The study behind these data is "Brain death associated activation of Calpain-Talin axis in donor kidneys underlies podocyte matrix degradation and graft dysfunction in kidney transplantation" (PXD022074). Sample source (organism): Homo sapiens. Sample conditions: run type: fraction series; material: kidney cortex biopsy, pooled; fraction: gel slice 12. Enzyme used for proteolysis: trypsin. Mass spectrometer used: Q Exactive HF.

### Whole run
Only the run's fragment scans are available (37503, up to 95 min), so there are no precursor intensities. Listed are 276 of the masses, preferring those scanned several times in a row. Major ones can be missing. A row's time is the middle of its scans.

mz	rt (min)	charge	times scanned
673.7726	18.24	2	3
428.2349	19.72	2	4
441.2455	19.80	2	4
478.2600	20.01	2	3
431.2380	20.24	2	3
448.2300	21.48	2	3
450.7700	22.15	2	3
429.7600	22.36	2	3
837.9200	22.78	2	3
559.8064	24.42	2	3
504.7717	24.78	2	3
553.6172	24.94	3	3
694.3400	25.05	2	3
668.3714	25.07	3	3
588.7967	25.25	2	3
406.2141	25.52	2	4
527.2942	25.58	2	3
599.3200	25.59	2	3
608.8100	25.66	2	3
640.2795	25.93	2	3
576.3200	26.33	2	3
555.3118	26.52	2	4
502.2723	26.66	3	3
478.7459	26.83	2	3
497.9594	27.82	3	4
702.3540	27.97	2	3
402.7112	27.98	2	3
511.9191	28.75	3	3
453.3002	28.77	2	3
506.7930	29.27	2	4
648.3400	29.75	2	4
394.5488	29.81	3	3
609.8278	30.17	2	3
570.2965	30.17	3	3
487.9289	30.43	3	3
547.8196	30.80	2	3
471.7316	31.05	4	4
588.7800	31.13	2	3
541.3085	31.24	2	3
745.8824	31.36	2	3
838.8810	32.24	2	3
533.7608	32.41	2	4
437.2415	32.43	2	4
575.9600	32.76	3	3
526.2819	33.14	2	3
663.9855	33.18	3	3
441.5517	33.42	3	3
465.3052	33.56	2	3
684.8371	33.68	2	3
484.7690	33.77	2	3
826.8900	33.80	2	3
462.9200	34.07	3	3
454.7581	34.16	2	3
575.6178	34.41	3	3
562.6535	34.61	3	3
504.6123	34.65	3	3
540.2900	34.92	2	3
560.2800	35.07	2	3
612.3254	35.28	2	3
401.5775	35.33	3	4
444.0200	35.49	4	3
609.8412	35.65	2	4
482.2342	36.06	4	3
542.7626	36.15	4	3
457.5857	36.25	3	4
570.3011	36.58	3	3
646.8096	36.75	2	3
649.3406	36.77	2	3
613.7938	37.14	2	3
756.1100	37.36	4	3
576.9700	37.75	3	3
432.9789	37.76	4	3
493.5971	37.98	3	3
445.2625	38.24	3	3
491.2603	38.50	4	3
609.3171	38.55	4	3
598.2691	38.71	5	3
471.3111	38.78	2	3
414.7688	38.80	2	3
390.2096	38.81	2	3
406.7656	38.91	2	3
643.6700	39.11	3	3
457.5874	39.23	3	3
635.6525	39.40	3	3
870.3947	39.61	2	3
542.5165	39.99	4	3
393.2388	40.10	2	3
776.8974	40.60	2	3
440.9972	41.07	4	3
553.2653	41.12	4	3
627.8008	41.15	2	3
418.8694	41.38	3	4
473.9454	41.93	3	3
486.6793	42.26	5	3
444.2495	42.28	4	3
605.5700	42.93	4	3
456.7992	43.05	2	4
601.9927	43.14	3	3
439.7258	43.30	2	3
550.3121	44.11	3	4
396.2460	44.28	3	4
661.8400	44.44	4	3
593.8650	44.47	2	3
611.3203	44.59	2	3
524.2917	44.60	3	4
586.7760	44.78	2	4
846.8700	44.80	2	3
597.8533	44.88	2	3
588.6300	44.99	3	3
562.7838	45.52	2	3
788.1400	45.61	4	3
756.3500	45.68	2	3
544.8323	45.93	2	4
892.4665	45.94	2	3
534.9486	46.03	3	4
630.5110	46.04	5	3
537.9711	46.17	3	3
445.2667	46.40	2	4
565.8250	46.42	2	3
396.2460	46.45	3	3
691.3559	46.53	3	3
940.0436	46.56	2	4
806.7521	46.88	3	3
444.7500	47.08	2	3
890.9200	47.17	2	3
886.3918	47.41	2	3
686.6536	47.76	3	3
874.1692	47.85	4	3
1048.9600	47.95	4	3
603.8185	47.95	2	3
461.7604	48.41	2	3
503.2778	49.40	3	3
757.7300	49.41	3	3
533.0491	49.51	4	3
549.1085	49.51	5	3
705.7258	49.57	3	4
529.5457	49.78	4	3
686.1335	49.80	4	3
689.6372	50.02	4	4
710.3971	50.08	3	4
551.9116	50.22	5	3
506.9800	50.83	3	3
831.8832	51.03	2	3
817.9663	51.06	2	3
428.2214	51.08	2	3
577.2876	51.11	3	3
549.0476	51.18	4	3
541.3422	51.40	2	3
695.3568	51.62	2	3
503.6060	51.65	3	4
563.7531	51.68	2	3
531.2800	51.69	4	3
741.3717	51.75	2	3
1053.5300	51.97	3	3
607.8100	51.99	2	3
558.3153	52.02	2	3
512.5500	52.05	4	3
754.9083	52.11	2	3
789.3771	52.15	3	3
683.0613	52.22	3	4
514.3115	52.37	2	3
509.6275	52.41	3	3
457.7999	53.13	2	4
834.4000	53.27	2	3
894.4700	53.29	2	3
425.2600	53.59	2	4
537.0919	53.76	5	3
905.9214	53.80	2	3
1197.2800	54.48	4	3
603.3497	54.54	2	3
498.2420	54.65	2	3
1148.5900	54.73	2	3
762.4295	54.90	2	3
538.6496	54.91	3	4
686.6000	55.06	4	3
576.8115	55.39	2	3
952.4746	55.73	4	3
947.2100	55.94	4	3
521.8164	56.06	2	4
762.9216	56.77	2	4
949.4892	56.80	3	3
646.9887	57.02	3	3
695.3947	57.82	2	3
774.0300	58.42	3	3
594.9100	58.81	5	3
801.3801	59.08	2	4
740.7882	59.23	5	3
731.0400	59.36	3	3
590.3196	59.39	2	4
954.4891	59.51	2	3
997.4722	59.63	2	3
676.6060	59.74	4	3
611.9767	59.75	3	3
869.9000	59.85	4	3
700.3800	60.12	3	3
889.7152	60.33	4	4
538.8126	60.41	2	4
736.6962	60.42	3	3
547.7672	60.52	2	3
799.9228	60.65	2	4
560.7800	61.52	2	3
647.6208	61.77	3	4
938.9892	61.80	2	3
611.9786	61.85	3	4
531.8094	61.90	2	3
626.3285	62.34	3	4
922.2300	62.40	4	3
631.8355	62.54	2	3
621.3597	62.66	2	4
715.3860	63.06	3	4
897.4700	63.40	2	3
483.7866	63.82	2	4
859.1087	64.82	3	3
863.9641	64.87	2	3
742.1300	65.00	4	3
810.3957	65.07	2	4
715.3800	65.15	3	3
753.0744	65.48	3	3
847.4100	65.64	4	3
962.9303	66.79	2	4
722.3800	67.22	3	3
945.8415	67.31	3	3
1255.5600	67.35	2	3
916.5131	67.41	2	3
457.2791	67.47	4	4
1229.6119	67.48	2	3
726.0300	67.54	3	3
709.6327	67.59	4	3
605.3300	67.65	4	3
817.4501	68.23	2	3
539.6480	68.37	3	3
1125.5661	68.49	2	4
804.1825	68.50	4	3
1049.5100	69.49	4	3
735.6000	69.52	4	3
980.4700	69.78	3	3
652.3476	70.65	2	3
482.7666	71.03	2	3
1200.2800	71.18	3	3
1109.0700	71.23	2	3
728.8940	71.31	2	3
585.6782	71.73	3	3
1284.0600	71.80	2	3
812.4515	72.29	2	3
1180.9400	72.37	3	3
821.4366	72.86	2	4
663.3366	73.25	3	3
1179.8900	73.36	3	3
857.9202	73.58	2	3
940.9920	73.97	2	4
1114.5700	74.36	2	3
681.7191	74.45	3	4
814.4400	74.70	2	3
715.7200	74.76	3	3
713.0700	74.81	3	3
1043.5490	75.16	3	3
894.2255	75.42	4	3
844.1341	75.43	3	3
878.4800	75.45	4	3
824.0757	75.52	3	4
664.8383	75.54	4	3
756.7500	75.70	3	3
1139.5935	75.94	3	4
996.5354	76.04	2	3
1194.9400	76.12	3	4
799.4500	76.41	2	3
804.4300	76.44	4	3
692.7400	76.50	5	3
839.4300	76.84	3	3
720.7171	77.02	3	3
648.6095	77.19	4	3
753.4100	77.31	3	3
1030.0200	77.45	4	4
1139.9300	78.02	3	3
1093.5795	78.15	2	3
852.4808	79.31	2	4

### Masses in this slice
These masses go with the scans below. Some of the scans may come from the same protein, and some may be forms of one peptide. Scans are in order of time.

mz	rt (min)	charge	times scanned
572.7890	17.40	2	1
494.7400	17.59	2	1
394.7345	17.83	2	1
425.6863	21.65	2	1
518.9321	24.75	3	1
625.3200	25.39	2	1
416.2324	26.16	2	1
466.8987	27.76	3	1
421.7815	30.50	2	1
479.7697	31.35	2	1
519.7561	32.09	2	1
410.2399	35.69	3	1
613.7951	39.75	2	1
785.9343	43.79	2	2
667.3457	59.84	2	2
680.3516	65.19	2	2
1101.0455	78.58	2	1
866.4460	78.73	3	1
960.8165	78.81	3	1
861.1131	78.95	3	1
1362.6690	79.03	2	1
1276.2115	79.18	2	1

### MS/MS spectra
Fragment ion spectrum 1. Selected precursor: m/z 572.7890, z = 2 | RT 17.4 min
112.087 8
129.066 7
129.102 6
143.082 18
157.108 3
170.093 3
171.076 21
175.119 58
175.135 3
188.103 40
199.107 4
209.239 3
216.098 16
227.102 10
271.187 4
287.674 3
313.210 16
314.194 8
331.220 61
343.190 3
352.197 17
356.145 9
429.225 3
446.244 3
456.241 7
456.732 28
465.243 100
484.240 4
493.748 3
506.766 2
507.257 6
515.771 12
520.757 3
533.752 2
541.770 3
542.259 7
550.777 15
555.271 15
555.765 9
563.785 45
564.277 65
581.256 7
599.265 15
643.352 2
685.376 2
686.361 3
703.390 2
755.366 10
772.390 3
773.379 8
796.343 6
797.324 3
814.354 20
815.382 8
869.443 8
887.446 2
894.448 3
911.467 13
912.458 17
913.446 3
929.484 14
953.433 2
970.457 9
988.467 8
Peak annotations: {"imm R-NH3": 112.09, "y1-H2O": 157.11, "y1": 175.12, "a2": 188.10, "TP internal": 199.11, "b2": 216.10, "PE internal": 227.10, "y4²⁺": 287.67, "y2-H2O": 313.21, "y2-NH3": 314.19, "y2": 331.22, "y5-H2O²⁺": 343.19, "y5²⁺": 352.20, "PEE internal": 356.15, "y3-NH3": 429.23, "y3": 446.24, "y7-H2O²⁺": 456.24, "y7-NH3²⁺": 456.73, "y7²⁺": 465.24, "PEEK internal": 484.24, "y8-H2O²⁺": 506.77, "y8-NH3²⁺": 507.26, "y8²⁺": 515.77, "precursor-H2O²⁺": 563.79, "precursor-NH3²⁺": 564.28, "PEEKD internal": 599.27, "y5-H2O": 685.38, "y5-NH3": 686.36, "y5": 703.39, "PEEKDR internal": 755.37, "b7-H2O": 796.34, "b7-NH3": 797.32, "b7": 814.35, "y7-H2O": 911.47, "y7-NH3": 912.46, "y7": 929.48, "b8-NH3": 953.43, "b8": 970.46}
Rank 1: NTPEEKDRR
Conf.: 0.99
Protein: Formimidoyltransferase-cyclodeaminase (FTCD, O95954)

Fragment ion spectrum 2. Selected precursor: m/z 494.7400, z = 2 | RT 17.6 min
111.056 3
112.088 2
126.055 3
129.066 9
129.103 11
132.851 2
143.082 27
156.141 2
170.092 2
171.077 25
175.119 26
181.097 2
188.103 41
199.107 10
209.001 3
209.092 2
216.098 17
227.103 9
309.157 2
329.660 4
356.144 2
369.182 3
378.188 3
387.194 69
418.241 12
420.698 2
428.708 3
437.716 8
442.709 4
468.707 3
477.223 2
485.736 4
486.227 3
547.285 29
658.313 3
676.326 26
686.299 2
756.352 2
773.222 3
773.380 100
Compared with scan 1, this peptide measures about 156.10 Da lighter. Shared peaks include scan 1's b2 and y1. Moved by the same mass, divided by the ion's charge: that scan's y5 to 547.29 (y4 here), y7 to 773.38 (y6 here), y7²⁺ to 387.19 (y6²⁺ here), y8²⁺ to 437.72 (y7²⁺ here).
Peak annotations: {"imm R-NH3": 112.09, "y1": 175.12, "TP-H2O internal": 181.10, "a2": 188.10, "TP internal": 199.11, "PE-H2O internal": 209.09, "b2": 216.10, "PE internal": 227.10, "y5-H2O²⁺": 329.66, "PEE internal": 356.14, "y6-H2O²⁺": 378.19, "y6²⁺": 387.19, "y3": 418.24, "y7-H2O²⁺": 428.71, "y7²⁺": 437.72, "precursor-H2O²⁺": 485.74, "precursor-NH3²⁺": 486.23, "y4": 547.29, "y5-H2O": 658.31, "y5": 676.33, "y6-NH3": 756.35, "y6": 773.38}
Rank 1: NTPEEKDR
Conf.: 0.99
Protein: Formimidoyltransferase-cyclodeaminase (FTCD, O95954)

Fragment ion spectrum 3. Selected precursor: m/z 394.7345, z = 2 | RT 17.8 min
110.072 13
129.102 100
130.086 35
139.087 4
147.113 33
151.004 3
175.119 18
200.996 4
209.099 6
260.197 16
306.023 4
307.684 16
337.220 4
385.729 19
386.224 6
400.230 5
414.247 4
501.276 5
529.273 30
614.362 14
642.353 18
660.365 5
Peak annotations: {"y1-H2O": 129.10, "y1-NH3": 130.09, "y1": 147.11, "y2": 260.20, "precursor-H2O²⁺": 385.73, "precursor-NH3²⁺": 386.22, "a5": 501.28, "b5": 529.27, "a6": 614.36, "b6": 642.35, "y6": 660.37}
Rank 1: KQANSIK
Conf.: 0.65
Next best: LRGSDLK (0.15)
The evidence is split between these peptides.
Protein: Laminin subunit alpha-2 (LAMA2, P24043), if the peptide is right

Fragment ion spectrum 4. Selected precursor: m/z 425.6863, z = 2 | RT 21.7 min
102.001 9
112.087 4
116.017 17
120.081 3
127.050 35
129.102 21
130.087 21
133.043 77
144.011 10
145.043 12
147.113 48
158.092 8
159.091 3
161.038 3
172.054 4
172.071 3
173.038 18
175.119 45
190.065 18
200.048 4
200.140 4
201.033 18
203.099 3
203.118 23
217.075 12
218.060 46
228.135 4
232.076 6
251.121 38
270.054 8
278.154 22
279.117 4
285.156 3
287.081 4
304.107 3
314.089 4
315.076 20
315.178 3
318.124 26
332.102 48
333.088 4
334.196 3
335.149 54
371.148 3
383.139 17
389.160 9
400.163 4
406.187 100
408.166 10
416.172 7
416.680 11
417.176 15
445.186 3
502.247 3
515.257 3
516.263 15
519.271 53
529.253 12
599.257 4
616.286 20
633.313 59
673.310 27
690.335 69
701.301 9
Peak annotations: {"imm R-NH3": 112.09, "a1": 133.04, "y1-NH3": 158.09, "GN internal": 172.07, "y1": 175.12, "a2": 190.07, "b2-H2O": 200.05, "NL-CO internal": 200.14, "b2": 218.06, "NL internal": 228.14, "AC(cam) internal": 232.08, "GNL internal": 285.16, "a3": 304.11, "b3-H2O": 314.09, "b3-NH3": 315.08, "y2-NH3": 318.12, "b3": 332.10, "y2": 335.15, "y3-NH3": 389.16, "y3": 406.19, "precursor-H2O²⁺": 416.68, "precursor-NH3²⁺": 417.18, "b4": 445.19, "y4-NH3": 502.25, "y4": 519.27, "y5-NH3": 616.29, "y5": 633.31, "y6-NH3": 673.31, "y6": 690.34}
Rank 1: C(cam)GNLAC(cam)R
Conf.: 0.99
Protein: Formimidoyltransferase-cyclodeaminase (FTCD, O95954)

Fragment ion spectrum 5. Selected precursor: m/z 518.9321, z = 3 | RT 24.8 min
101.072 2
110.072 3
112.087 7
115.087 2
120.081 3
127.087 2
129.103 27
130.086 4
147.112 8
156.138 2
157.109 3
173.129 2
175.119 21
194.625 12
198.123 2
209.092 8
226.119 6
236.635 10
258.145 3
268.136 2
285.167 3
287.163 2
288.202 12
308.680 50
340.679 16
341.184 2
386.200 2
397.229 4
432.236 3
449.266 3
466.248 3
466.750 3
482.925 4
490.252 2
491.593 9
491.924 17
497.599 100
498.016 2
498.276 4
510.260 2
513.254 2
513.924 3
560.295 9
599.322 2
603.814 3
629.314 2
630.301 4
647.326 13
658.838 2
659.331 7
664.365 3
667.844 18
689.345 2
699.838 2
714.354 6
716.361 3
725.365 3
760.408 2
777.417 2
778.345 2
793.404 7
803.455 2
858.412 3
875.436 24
Peak annotations: {"imm Q": 101.07, "imm R-NH3": 112.09, "imm F": 120.08, "y1-H2O": 157.11, "y1": 175.12, "b2": 285.17, "y5-CH4SO²⁺": 308.68, "y5²⁺": 340.68, "b3": 432.24, "precursor-CH4SO³⁺": 497.60, "precursor-NH3³⁺": 513.25, "b4": 560.30, "b5-H2O": 629.31, "b5-NH3": 630.30, "b5": 647.33, "y11-CH4SO²⁺": 667.84, "y11²⁺": 699.84, "b6": 760.41, "y6-NH3": 778.35, "b7-NH3": 858.41, "b7": 875.44}
Rank 1: RQFQSLDTTM(ox)RR
Conf.: 0.99
Protein: Formimidoyltransferase-cyclodeaminase (FTCD, O95954)

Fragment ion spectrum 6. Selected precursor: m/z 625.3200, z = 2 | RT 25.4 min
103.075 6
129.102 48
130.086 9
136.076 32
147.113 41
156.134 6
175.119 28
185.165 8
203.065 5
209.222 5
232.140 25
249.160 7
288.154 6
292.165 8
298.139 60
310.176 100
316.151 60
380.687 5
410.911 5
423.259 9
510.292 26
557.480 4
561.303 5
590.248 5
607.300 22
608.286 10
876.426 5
Peak annotations: -
Rank 1: unidentified

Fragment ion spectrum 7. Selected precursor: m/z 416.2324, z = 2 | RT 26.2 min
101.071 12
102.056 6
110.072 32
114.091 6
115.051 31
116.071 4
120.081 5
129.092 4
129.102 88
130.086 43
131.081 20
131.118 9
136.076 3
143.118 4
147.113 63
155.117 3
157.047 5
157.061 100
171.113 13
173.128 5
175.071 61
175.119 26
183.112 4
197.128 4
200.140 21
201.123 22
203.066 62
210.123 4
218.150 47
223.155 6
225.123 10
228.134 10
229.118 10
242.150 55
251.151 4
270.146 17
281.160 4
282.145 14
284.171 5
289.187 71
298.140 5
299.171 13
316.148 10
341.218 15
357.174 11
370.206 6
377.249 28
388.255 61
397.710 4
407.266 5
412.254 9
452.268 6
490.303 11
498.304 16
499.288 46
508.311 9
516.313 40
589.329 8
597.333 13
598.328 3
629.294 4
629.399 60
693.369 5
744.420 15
Peak annotations: {"imm Q": 101.07, "y1-H2O": 129.10, "y1-NH3": 130.09, "VA-CO internal": 143.12, "y1": 147.11, "VA internal": 171.11, "a2": 175.07, "y2-H2O": 200.14, "y2-NH3": 201.12, "b2": 203.07, "y2": 218.15, "QV internal": 228.13, "DL internal": 229.12, "LQ internal": 242.15, "y3": 289.19, "b3-H2O": 298.14, "QVA internal": 299.17, "b3": 316.15, "LQV internal": 341.22, "DLQ internal": 357.17, "QVAA internal": 370.21, "y4": 388.26, "LQVA internal": 412.25, "y5-NH3": 499.29, "y5": 516.31, "y6": 629.40, "y7": 744.42}
Rank 1: SDLQVAAK
Conf.: 0.99
Protein: Formimidoyltransferase-cyclodeaminase (FTCD, O95954)

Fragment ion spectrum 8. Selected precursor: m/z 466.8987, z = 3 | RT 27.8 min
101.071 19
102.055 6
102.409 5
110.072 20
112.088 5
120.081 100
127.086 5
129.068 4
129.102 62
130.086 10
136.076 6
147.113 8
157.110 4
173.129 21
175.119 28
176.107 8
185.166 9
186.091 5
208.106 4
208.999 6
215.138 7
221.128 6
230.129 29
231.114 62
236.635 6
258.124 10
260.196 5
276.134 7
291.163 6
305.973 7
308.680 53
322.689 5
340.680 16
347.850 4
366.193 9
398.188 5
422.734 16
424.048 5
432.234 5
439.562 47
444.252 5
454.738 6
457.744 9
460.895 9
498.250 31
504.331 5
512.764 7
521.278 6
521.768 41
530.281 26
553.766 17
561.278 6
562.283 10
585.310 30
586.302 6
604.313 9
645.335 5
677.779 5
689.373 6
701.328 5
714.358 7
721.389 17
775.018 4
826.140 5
Relative to scan 5, the neutral mass is about 156.10 Da lighter. Recurring here: scan 5's y1 and y5²⁺. Shifted by that mass: scan 5's b3 to 276.13 (b2 here), b6 to 604.31 (b5 here).
Peak annotations: {"a1": 101.07, "imm R-NH3": 112.09, "imm F": 120.08, "y1-H2O": 157.11, "y1": 175.12, "y3-NH3²⁺": 231.11, "b2-H2O": 258.12, "b2": 276.13, "y5-CH4SO²⁺": 308.68, "y5²⁺": 340.68, "y6-CH4SO²⁺": 366.19, "y6²⁺": 398.19, "y7-CH4SO²⁺": 422.73, "y7²⁺": 454.74, "precursor-H2O³⁺": 460.90, "y8²⁺": 498.25, "y9-CH4SO²⁺": 530.28, "y9-NH3²⁺": 553.77, "y9²⁺": 562.28, "b5-H2O": 586.30, "b5": 604.31, "b6-H2O": 701.33}
Rank 1: QFQSLDTTM(ox)RR
Conf.: 0.99
Protein: Formimidoyltransferase-cyclodeaminase (FTCD, O95954)

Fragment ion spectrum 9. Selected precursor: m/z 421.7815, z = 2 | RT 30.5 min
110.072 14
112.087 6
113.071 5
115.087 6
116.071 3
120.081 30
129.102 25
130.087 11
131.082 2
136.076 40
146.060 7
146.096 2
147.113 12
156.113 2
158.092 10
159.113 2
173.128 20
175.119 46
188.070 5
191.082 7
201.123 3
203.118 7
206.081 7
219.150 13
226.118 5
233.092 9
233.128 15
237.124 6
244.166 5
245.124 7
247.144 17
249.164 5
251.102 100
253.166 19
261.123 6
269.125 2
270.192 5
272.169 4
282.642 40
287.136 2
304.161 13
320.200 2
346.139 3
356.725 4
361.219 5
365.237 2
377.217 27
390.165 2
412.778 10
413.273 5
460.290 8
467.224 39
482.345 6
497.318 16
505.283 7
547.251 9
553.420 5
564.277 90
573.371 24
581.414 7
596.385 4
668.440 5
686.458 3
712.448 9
Peak annotations: {"imm R-NH3": 112.09, "y1-NH3": 158.09, "y1": 175.12, "y2-NH3": 245.12, "b2-NH3": 253.17, "b2": 270.19, "y6-NH3²⁺": 356.73, "y3": 361.22, "y6²⁺": 365.24, "precursor-H2O²⁺": 412.78, "precursor-NH3²⁺": 413.27, "y4": 460.29, "b4": 482.35, "a5": 553.42, "y5": 573.37, "b5": 581.41, "b6": 668.44, "y6-NH3": 712.45}
Rank 1: IRLVVSR
Conf.: 0.99
Protein: Formimidoyltransferase-cyclodeaminase (FTCD, O95954)

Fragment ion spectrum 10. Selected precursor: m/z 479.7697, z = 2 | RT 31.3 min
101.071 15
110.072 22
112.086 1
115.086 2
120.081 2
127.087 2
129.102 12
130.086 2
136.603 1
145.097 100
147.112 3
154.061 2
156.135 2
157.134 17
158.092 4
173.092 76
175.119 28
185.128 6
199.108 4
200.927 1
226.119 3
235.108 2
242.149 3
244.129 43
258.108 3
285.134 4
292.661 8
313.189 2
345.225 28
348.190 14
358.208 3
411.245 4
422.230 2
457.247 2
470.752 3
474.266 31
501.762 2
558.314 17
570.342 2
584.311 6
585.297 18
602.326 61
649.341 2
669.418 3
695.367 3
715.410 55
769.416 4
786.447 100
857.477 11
Peak annotations: {"imm Q": 101.07, "imm R-NH3": 112.09, "a2": 145.10, "AL-CO internal": 157.13, "y1-NH3": 158.09, "b2": 173.09, "y1": 175.12, "AL internal": 185.13, "b3-H2O": 226.12, "LQ internal": 242.15, "b3": 244.13, "QE internal": 258.11, "y5-H2O²⁺": 292.66, "ALQ internal": 313.19, "y3": 345.23, "y6²⁺": 358.21, "y4": 474.27, "y5-H2O": 584.31, "y5-NH3": 585.30, "y5": 602.33, "y6": 715.41, "y7-NH3": 769.42, "y7": 786.45, "y8": 857.48}
Rank 1: TAALQEGLR
Conf.: 0.99
Protein: Formimidoyltransferase-cyclodeaminase (FTCD, O95954)

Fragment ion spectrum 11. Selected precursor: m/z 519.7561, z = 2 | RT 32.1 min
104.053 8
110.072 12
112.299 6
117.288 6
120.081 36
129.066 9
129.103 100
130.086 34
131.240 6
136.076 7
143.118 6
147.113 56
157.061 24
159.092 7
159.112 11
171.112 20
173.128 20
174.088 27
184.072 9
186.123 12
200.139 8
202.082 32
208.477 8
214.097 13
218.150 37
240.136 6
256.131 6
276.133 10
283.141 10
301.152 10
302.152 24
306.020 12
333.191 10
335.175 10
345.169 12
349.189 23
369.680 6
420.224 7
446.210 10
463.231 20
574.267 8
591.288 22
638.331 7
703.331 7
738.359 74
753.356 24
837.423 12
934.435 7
Peak annotations: {"imm M": 104.05, "imm F": 120.08, "y1-H2O": 129.10, "y1-NH3": 130.09, "y1": 147.11, "a2": 174.09, "b2-H2O": 184.07, "b2": 202.08, "FQ internal": 276.13, "b3-H2O": 283.14, "b3": 301.15, "y3": 335.18, "y6²⁺": 369.68, "y4-NH3": 446.21, "y4": 463.23, "y5-NH3": 574.27, "y5": 591.29, "y6": 738.36, "y7": 837.42}
Rank 1: NSVFQQGMK
Conf.: 0.99
Protein: Sodium/potassium-transporting ATPase subunit alpha-1 (ATP1A1, P05023) (or a close relative)

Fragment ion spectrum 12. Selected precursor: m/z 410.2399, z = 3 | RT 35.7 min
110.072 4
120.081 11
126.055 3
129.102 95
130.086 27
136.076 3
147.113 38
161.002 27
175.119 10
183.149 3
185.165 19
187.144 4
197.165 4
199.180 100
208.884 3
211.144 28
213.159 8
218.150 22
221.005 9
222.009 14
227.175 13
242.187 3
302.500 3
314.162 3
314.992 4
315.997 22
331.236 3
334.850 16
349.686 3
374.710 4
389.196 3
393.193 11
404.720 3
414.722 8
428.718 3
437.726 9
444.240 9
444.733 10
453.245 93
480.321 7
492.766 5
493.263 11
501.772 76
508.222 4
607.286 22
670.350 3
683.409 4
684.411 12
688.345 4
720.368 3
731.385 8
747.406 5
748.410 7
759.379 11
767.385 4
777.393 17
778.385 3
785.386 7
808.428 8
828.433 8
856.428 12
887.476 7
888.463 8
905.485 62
Peak annotations: {"imm F": 120.08, "y1-H2O": 129.10, "y1-NH3": 130.09, "y1": 147.11, "IP-CO internal": 183.15, "a2": 199.18, "IP internal": 211.14, "y2": 218.15, "b2": 227.18, "y8³⁺": 302.50, "y9³⁺": 334.85, "y7²⁺": 404.72, "y8-H2O²⁺": 444.24, "y8-NH3²⁺": 444.73, "y8²⁺": 453.25, "y9-H2O²⁺": 492.77, "y9-NH3²⁺": 493.26, "y9²⁺": 501.77, "PFREAS internal": 688.35, "y7": 808.43, "y8-H2O": 887.48, "y8-NH3": 888.46, "y8": 905.49}
Rank 1: LIPPFREASAK
Conf.: 0.99
Protein: Formimidoyltransferase-cyclodeaminase (FTCD, O95954)

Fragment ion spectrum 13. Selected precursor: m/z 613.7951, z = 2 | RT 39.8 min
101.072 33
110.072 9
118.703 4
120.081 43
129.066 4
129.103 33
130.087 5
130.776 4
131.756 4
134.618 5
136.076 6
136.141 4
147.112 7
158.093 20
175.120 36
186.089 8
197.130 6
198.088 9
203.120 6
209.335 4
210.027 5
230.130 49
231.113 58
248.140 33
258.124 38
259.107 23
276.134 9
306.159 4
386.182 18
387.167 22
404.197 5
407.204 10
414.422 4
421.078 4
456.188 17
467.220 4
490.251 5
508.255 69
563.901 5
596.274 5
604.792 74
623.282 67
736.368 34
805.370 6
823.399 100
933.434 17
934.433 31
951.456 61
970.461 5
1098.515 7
Peak annotations: {"a1": 101.07, "imm F": 120.08, "y1-NH3": 158.09, "y1": 175.12, "a2": 248.14, "b2-H2O": 258.12, "b2-NH3": 259.11, "b2": 276.13, "y2": 306.16, "b3-H2O": 386.18, "b3-NH3": 387.17, "b3": 404.20, "y3": 407.20, "y4": 508.26, "precursor-H2O²⁺": 604.79, "y5": 623.28, "y6": 736.37, "y7": 823.40, "y8-NH3": 934.43, "y8": 951.46, "y9": 1098.52}
Rank 1: QFQSLDTTMR
Conf.: 0.99
Protein: Formimidoyltransferase-cyclodeaminase (FTCD, O95954)

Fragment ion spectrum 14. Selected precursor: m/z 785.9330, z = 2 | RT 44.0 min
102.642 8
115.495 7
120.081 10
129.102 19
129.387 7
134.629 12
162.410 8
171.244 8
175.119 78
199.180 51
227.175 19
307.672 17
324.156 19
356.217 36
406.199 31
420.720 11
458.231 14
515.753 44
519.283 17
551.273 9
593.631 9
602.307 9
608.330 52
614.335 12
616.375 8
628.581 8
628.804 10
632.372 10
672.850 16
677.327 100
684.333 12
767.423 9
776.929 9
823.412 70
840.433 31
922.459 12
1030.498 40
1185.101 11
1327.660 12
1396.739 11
Peak annotations: {"y1": 175.12, "a2": 199.18, "b2": 227.18, "b3": 356.22, "IEY internal": 406.20, "y7²⁺": 420.72, "y4": 458.23, "b4": 519.28, "y10²⁺": 608.33, "y5": 614.34, "b5": 632.37, "y11²⁺": 672.85, "precursor-H2O²⁺": 776.93, "y7-NH3": 823.41, "y7": 840.43, "y8-NH3": 922.46, "y11-NH3": 1327.66, "b12": 1396.74}
Rank 1: IIEYLVPERGPER
Conf.: 0.99
Protein: Formimidoyltransferase-cyclodeaminase (FTCD, O95954)

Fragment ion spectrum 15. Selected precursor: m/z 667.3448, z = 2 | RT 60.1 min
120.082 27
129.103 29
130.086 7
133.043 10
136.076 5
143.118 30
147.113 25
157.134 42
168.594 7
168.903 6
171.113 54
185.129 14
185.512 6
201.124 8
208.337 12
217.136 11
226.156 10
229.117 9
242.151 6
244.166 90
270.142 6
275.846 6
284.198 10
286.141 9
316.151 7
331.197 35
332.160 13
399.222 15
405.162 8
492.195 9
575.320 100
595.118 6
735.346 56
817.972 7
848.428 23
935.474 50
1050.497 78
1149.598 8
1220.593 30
Peak annotations: {"imm F": 120.08, "y1-H2O": 129.10, "y1-NH3": 130.09, "imm C(cam)": 133.04, "a2": 143.12, "y1": 147.11, "b2": 171.11, "SL internal": 201.12, "y2-H2O": 226.16, "LD internal": 229.12, "y2": 244.17, "b3": 284.20, "GLD internal": 286.14, "LDS internal": 316.15, "y3": 331.20, "PFS internal": 332.16, "b4": 399.22, "C(cam)PF internal": 405.16, "C(cam)PFS internal": 492.20, "y5": 575.32, "y6": 735.35, "y7": 848.43, "y8": 935.47, "y9": 1050.50, "y11": 1220.59}
Rank 1: LGLDSLC(cam)PFSPK
Conf.: 0.99
Protein: Formimidoyltransferase-cyclodeaminase (FTCD, O95954)

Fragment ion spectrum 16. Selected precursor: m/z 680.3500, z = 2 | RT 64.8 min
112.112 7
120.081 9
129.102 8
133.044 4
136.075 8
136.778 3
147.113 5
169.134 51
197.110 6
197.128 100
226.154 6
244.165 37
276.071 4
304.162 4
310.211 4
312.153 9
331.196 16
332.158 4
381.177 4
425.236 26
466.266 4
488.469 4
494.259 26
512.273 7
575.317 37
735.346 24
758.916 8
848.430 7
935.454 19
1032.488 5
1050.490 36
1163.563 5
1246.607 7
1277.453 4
Relative to scan 15, this peptide measures about 26.01 Da heavier. Shared peaks include that scan's y1, y2, y3, y5, y6, y7, y8 and y9. Moved by the same mass: that scan's b2 to 197.13, b3 to 310.21, b4 to 425.24.
Peak annotations: {"a1": 112.11, "imm F": 120.08, "y1-H2O": 129.10, "imm C(cam)": 133.04, "y1": 147.11, "a2": 169.13, "b2": 197.13, "y2-H2O": 226.15, "y2": 244.17, "b3": 310.21, "y3": 331.20, "PFS internal": 332.16, "b4": 425.24, "b5-H2O": 494.26, "b5": 512.27, "y5": 575.32, "y6": 735.35, "y7": 848.43, "y8": 935.45, "y9-H2O": 1032.49, "y9": 1050.49, "y10": 1163.56}
Rank 1: (+26)-LGLDSLC(cam)PFSPK
Conf.: 0.85
Protein: Formimidoyltransferase-cyclodeaminase (FTCD, O95954)

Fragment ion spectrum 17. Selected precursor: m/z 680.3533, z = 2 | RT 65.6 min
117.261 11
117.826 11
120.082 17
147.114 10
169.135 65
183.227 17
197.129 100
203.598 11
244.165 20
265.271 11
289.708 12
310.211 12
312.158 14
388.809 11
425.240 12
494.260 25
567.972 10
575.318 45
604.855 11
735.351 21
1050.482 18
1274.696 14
The same precursor as scan 16. Recurring here: that scan's b2, b3, b4, y1, y2, y5, y6 and y9.
Peak annotations: {"imm F": 120.08, "y1": 147.11, "a2": 169.14, "b2": 197.13, "y2": 244.17, "b3": 310.21, "b4": 425.24, "b5-H2O": 494.26, "y5": 575.32, "y6": 735.35, "y9": 1050.48}
Rank 1: (+26)-LGLDSLC(cam)PFSPK
Conf.: 0.90
Protein: Formimidoyltransferase-cyclodeaminase (FTCD, O95954)

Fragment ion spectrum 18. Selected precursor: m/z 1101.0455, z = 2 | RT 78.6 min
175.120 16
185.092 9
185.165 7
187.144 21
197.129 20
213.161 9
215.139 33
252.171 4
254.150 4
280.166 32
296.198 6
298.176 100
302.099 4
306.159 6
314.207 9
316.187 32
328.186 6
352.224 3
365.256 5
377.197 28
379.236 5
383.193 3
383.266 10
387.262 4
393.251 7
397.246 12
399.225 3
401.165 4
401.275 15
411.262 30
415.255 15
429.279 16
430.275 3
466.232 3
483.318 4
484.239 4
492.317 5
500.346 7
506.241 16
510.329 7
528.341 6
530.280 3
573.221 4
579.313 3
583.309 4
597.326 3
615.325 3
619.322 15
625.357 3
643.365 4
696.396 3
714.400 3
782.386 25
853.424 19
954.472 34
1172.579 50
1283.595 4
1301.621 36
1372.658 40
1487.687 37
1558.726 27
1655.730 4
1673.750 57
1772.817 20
Peak annotations: {"y1": 175.12, "LV-CO internal": 185.17, "a2": 187.14, "b2-H2O": 197.13, "LV internal": 213.16, "b2": 215.14, "TLV-H2O internal": 296.20, "b3-H2O": 298.18, "DAD internal": 302.10, "y2": 306.16, "TLV internal": 314.21, "b3": 316.19, "LVD internal": 328.19, "y3": 377.20, "LVDA internal": 399.23, "VDAD internal": 401.17, "b4-H2O": 411.26, "TTLV internal": 415.26, "a5": 500.35, "y4": 506.24, "b5-H2O": 510.33, "b5": 528.34, "y5": 619.32, "b6-H2O": 625.36, "b6": 643.37, "b7-H2O": 696.40, "b7": 714.40, "y6": 782.39, "y7": 853.42, "y8": 954.47, "y10": 1172.58, "y11": 1301.62, "y12": 1372.66, "y13": 1487.69, "y14": 1558.73, "y15-H2O": 1655.73, "y15": 1673.75, "y16": 1772.82}
Rank 1: LTTLVDADAEAFTAYLEAMR
Conf.: 0.99
Protein: Formimidoyltransferase-cyclodeaminase (FTCD, O95954)

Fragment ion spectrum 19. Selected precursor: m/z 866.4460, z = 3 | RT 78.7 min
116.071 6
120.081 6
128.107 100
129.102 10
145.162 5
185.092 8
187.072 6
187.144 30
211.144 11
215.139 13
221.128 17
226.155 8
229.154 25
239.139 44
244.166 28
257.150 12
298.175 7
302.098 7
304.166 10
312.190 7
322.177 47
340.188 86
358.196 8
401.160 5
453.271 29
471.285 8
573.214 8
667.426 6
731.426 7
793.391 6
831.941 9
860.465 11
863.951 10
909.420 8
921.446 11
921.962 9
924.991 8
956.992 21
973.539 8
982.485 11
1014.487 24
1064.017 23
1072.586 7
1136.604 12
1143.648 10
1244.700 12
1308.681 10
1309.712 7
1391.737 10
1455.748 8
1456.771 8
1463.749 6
Peak annotations: {"imm F": 120.08, "a1": 128.11, "y1-H2O": 129.10, "DA internal": 187.07, "TL-CO internal": 187.14, "LP internal": 211.14, "TL internal": 215.14, "y2-H2O": 226.16, "a2": 229.15, "b2-H2O": 239.14, "y2": 244.17, "b2": 257.15, "DAD internal": 302.10, "y5-NH3²⁺": 322.18, "b3-H2O": 340.19, "b3": 358.20, "b4-H2O": 453.27, "b4": 471.29, "y6-CH4SO": 667.43, "y6": 731.43, "y15-CH4SO²⁺": 831.94, "y7": 860.47, "y15²⁺": 863.95, "y16²⁺": 921.45, "y17²⁺": 956.99, "y8": 973.54, "y18-CH4SO²⁺": 982.49, "y18²⁺": 1014.49, "y19²⁺": 1064.02, "y9": 1136.60, "y10-CH4SO": 1143.65, "y11-CH4SO": 1244.70, "y11": 1308.68, "y12": 1455.75}
Rank 1: (ac)-LTTLVDADAEAFTAYLEAM(ox)RLPK
Conf.: 0.90
Protein: Formimidoyltransferase-cyclodeaminase (FTCD, O95954)

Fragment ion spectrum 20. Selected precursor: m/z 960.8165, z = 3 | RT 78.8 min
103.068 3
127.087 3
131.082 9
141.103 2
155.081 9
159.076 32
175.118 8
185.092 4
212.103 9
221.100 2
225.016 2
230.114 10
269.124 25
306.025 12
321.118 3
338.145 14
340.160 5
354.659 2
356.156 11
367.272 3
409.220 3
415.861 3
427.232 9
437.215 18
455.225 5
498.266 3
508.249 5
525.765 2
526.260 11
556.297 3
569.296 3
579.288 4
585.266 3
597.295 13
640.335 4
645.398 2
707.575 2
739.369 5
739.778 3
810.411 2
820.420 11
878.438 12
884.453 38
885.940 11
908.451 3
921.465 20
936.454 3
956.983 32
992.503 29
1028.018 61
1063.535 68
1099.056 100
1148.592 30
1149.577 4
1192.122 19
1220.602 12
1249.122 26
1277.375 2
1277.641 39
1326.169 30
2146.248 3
Peak annotations: {"PG-CO internal": 127.09, "a2": 131.08, "PG internal": 155.08, "b2": 159.08, "y1": 175.12, "b3-H2O": 212.10, "b3": 230.11, "PGGG internal": 269.12, "PGGGS internal": 356.16, "PGGGSV internal": 455.23, "b8": 585.27, "y16²⁺": 820.42, "y29³⁺": 884.45, "y17²⁺": 885.94, "y18²⁺": 921.47, "y19²⁺": 956.98, "y20²⁺": 992.50, "y21²⁺": 1028.02, "y22²⁺": 1063.54, "y23²⁺": 1099.06, "y24²⁺": 1148.59, "y25²⁺": 1192.12, "y26²⁺": 1220.60, "y27²⁺": 1249.12, "y28²⁺": 1277.64, "y29²⁺": 1326.17}
Rank 1: SAAPGGGSVAAAAAAMGAALGSMVGLMTYGRR
Conf.: 0.99
Protein: Formimidoyltransferase-cyclodeaminase (FTCD, O95954)

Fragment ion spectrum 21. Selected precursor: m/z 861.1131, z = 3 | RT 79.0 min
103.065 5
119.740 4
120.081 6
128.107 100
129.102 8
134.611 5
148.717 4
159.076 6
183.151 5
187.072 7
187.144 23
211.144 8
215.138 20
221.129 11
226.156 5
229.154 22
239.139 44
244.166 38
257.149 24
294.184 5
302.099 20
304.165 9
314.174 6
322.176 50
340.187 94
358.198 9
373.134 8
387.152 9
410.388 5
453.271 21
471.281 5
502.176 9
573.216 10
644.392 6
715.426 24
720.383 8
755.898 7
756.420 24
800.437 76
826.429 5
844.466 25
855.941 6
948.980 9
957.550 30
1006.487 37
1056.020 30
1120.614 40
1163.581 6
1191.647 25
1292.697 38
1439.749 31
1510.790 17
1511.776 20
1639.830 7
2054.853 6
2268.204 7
Relative to scan 19, this peptide measures about 16.00 Da lighter. Recurring here: that scan's b2, b3, b4 and y2. Moved by the same mass: scan 19's y6 to 715.43, y7 to 844.47, y8 to 957.55, y9 to 1120.61, y11 to 1292.70.
Peak annotations: {"imm F": 120.08, "a1": 128.11, "y1-H2O": 129.10, "DA-CO internal": 159.08, "DA internal": 187.07, "TL-CO internal": 187.14, "LP internal": 211.14, "TL internal": 215.14, "y2-H2O": 226.16, "a2": 229.15, "b2-H2O": 239.14, "y2": 244.17, "b2": 257.15, "DAD internal": 302.10, "b3-H2O": 340.19, "b3": 358.20, "DADA internal": 373.13, "ADAE internal": 387.15, "b4-H2O": 453.27, "b4": 471.28, "y5": 644.39, "y6": 715.43, "y12²⁺": 720.38, "y13²⁺": 755.90, "b7": 756.42, "y7": 844.47, "y15²⁺": 855.94, "y17²⁺": 948.98, "y8": 957.55, "y18²⁺": 1006.49, "y19²⁺": 1056.02, "y9": 1120.61, "y10": 1191.65, "y11": 1292.70, "y12": 1439.75, "y13": 1510.79, "y14": 1639.83}
Rank 1: (ac)-LTTLVDADAEAFTAYLEAMRLPK
Conf.: 0.90
Protein: Formimidoyltransferase-cyclodeaminase (FTCD, O95954)

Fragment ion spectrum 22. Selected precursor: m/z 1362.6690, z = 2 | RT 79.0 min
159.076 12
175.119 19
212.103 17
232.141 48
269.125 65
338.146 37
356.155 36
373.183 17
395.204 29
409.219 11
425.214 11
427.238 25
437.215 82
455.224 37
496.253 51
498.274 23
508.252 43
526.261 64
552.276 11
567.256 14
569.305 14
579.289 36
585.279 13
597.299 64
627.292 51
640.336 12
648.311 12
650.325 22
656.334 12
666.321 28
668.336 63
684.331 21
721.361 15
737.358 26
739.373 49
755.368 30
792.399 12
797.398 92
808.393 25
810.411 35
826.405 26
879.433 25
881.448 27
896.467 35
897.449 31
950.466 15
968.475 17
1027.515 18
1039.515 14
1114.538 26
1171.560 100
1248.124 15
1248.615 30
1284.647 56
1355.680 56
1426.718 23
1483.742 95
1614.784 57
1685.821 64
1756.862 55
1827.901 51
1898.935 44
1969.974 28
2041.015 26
Compared with scan 20, this peptide measures about 156.10 Da lighter. Recurring here: scan 20's b2 and y1. Shifted by that mass, divided by the ion's charge: that scan's y29²⁺ to 1248.12 (y28²⁺ here).
Peak annotations: {"b2": 159.08, "y1": 175.12, "b3-H2O": 212.10, "y2": 232.14, "PGGG internal": 269.13, "PGGGS internal": 356.16, "y3": 395.20, "PGGGSV internal": 455.22, "y4": 496.25, "b8-H2O": 567.26, "y5": 627.29, "a9": 656.33, "b9-H2O": 666.32, "b9": 684.33, "b10-H2O": 737.36, "b10": 755.37, "y7": 797.40, "b11-H2O": 808.39, "b11": 826.41, "b12-H2O": 879.43, "y8": 896.47, "b12": 897.45, "b13-H2O": 950.47, "b13": 968.48, "y9": 1027.52, "b14": 1039.52, "y10": 1114.54, "y11": 1171.56, "y28²⁺": 1248.12, "y28²⁺ isotope": 1248.62, "y12": 1284.65, "y13": 1355.68, "y14": 1426.72, "y15": 1483.74, "y16": 1614.78, "y17": 1685.82, "y18": 1756.86, "y19": 1827.90, "y20": 1898.94, "y21": 1969.97, "y22": 2041.02}
Rank 1: SAAPGGGSVAAAAAAMGAALGSMVGLMTYGR
Conf.: 0.99
Protein: Formimidoyltransferase-cyclodeaminase (FTCD, O95954)

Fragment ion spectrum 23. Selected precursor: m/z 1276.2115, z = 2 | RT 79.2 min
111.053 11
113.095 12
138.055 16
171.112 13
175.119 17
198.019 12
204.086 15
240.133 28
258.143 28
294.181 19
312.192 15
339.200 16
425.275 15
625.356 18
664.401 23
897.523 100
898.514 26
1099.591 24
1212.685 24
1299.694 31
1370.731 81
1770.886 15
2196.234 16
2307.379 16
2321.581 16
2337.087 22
Peak annotations: {"b2": 171.11, "y1": 175.12, "b3-H2O": 240.13, "b3": 258.14, "PLT-H2O internal": 294.18, "PLT internal": 312.19, "b4-H2O": 339.20, "PLTL internal": 425.28, "PLTLAE internal": 625.36, "y8": 897.52, "y9": 1099.59, "y10": 1212.69, "y11": 1299.69, "y12": 1370.73}
Rank 1: AVSVPLTLAETVASLW(ox)PALQELAR
Conf.: 0.40
Protein: Formimidoyltransferase-cyclodeaminase (FTCD, O95954), if the peptide is right

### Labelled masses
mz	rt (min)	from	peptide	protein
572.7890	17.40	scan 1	NTPEEKDRR	FTCD
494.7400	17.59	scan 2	NTPEEKDR	FTCD
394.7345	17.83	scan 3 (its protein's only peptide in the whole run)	KQANSIK (uncertain)	LAMA2, if the peptide is right (rests on one peptide)
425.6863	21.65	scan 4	C(cam)GNLAC(cam)R	FTCD
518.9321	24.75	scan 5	RQFQSLDTTM(ox)RR	FTCD
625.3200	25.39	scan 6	unknown	-
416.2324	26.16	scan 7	SDLQVAAK	FTCD
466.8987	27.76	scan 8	QFQSLDTTM(ox)RR	FTCD
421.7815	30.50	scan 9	IRLVVSR	FTCD
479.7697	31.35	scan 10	TAALQEGLR	FTCD
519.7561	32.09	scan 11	NSVFQQGMK	ATP1A1 (or a close relative)
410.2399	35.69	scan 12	LIPPFREASAK	FTCD
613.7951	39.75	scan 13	QFQSLDTTMR	FTCD
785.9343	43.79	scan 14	IIEYLVPERGPER	FTCD
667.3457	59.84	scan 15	LGLDSLC(cam)PFSPK	FTCD
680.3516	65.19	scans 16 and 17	(+26)-LGLDSLC(cam)PFSPK	FTCD
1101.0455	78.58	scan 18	LTTLVDADAEAFTAYLEAMR	FTCD
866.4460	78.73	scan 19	(ac)-LTTLVDADAEAFTAYLEAM(ox)RLPK	FTCD
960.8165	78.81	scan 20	SAAPGGGSVAAAAAAMGAALGSMVGLMTYGRR	FTCD
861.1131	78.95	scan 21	(ac)-LTTLVDADAEAFTAYLEAMRLPK	FTCD
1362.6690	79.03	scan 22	SAAPGGGSVAAAAAAMGAALGSMVGLMTYGR	FTCD
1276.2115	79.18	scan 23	AVSVPLTLAETVASLW(ox)PALQELAR (only a guess)	FTCD, if the peptide is right

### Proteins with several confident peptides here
- Scans 1, 2, 4, 5, 7, 8, 9, 10, 12, 13, 14, 15, 16, 17, 18, 19, 20, 21 and 22: 16 peptides of Formimidoyltransferase-cyclodeaminase (FTCD, O95954). These scans cover residues 300-318, 321-333, 351-445 and 471-485 of its 541 residues. Scan 23 may belong here too.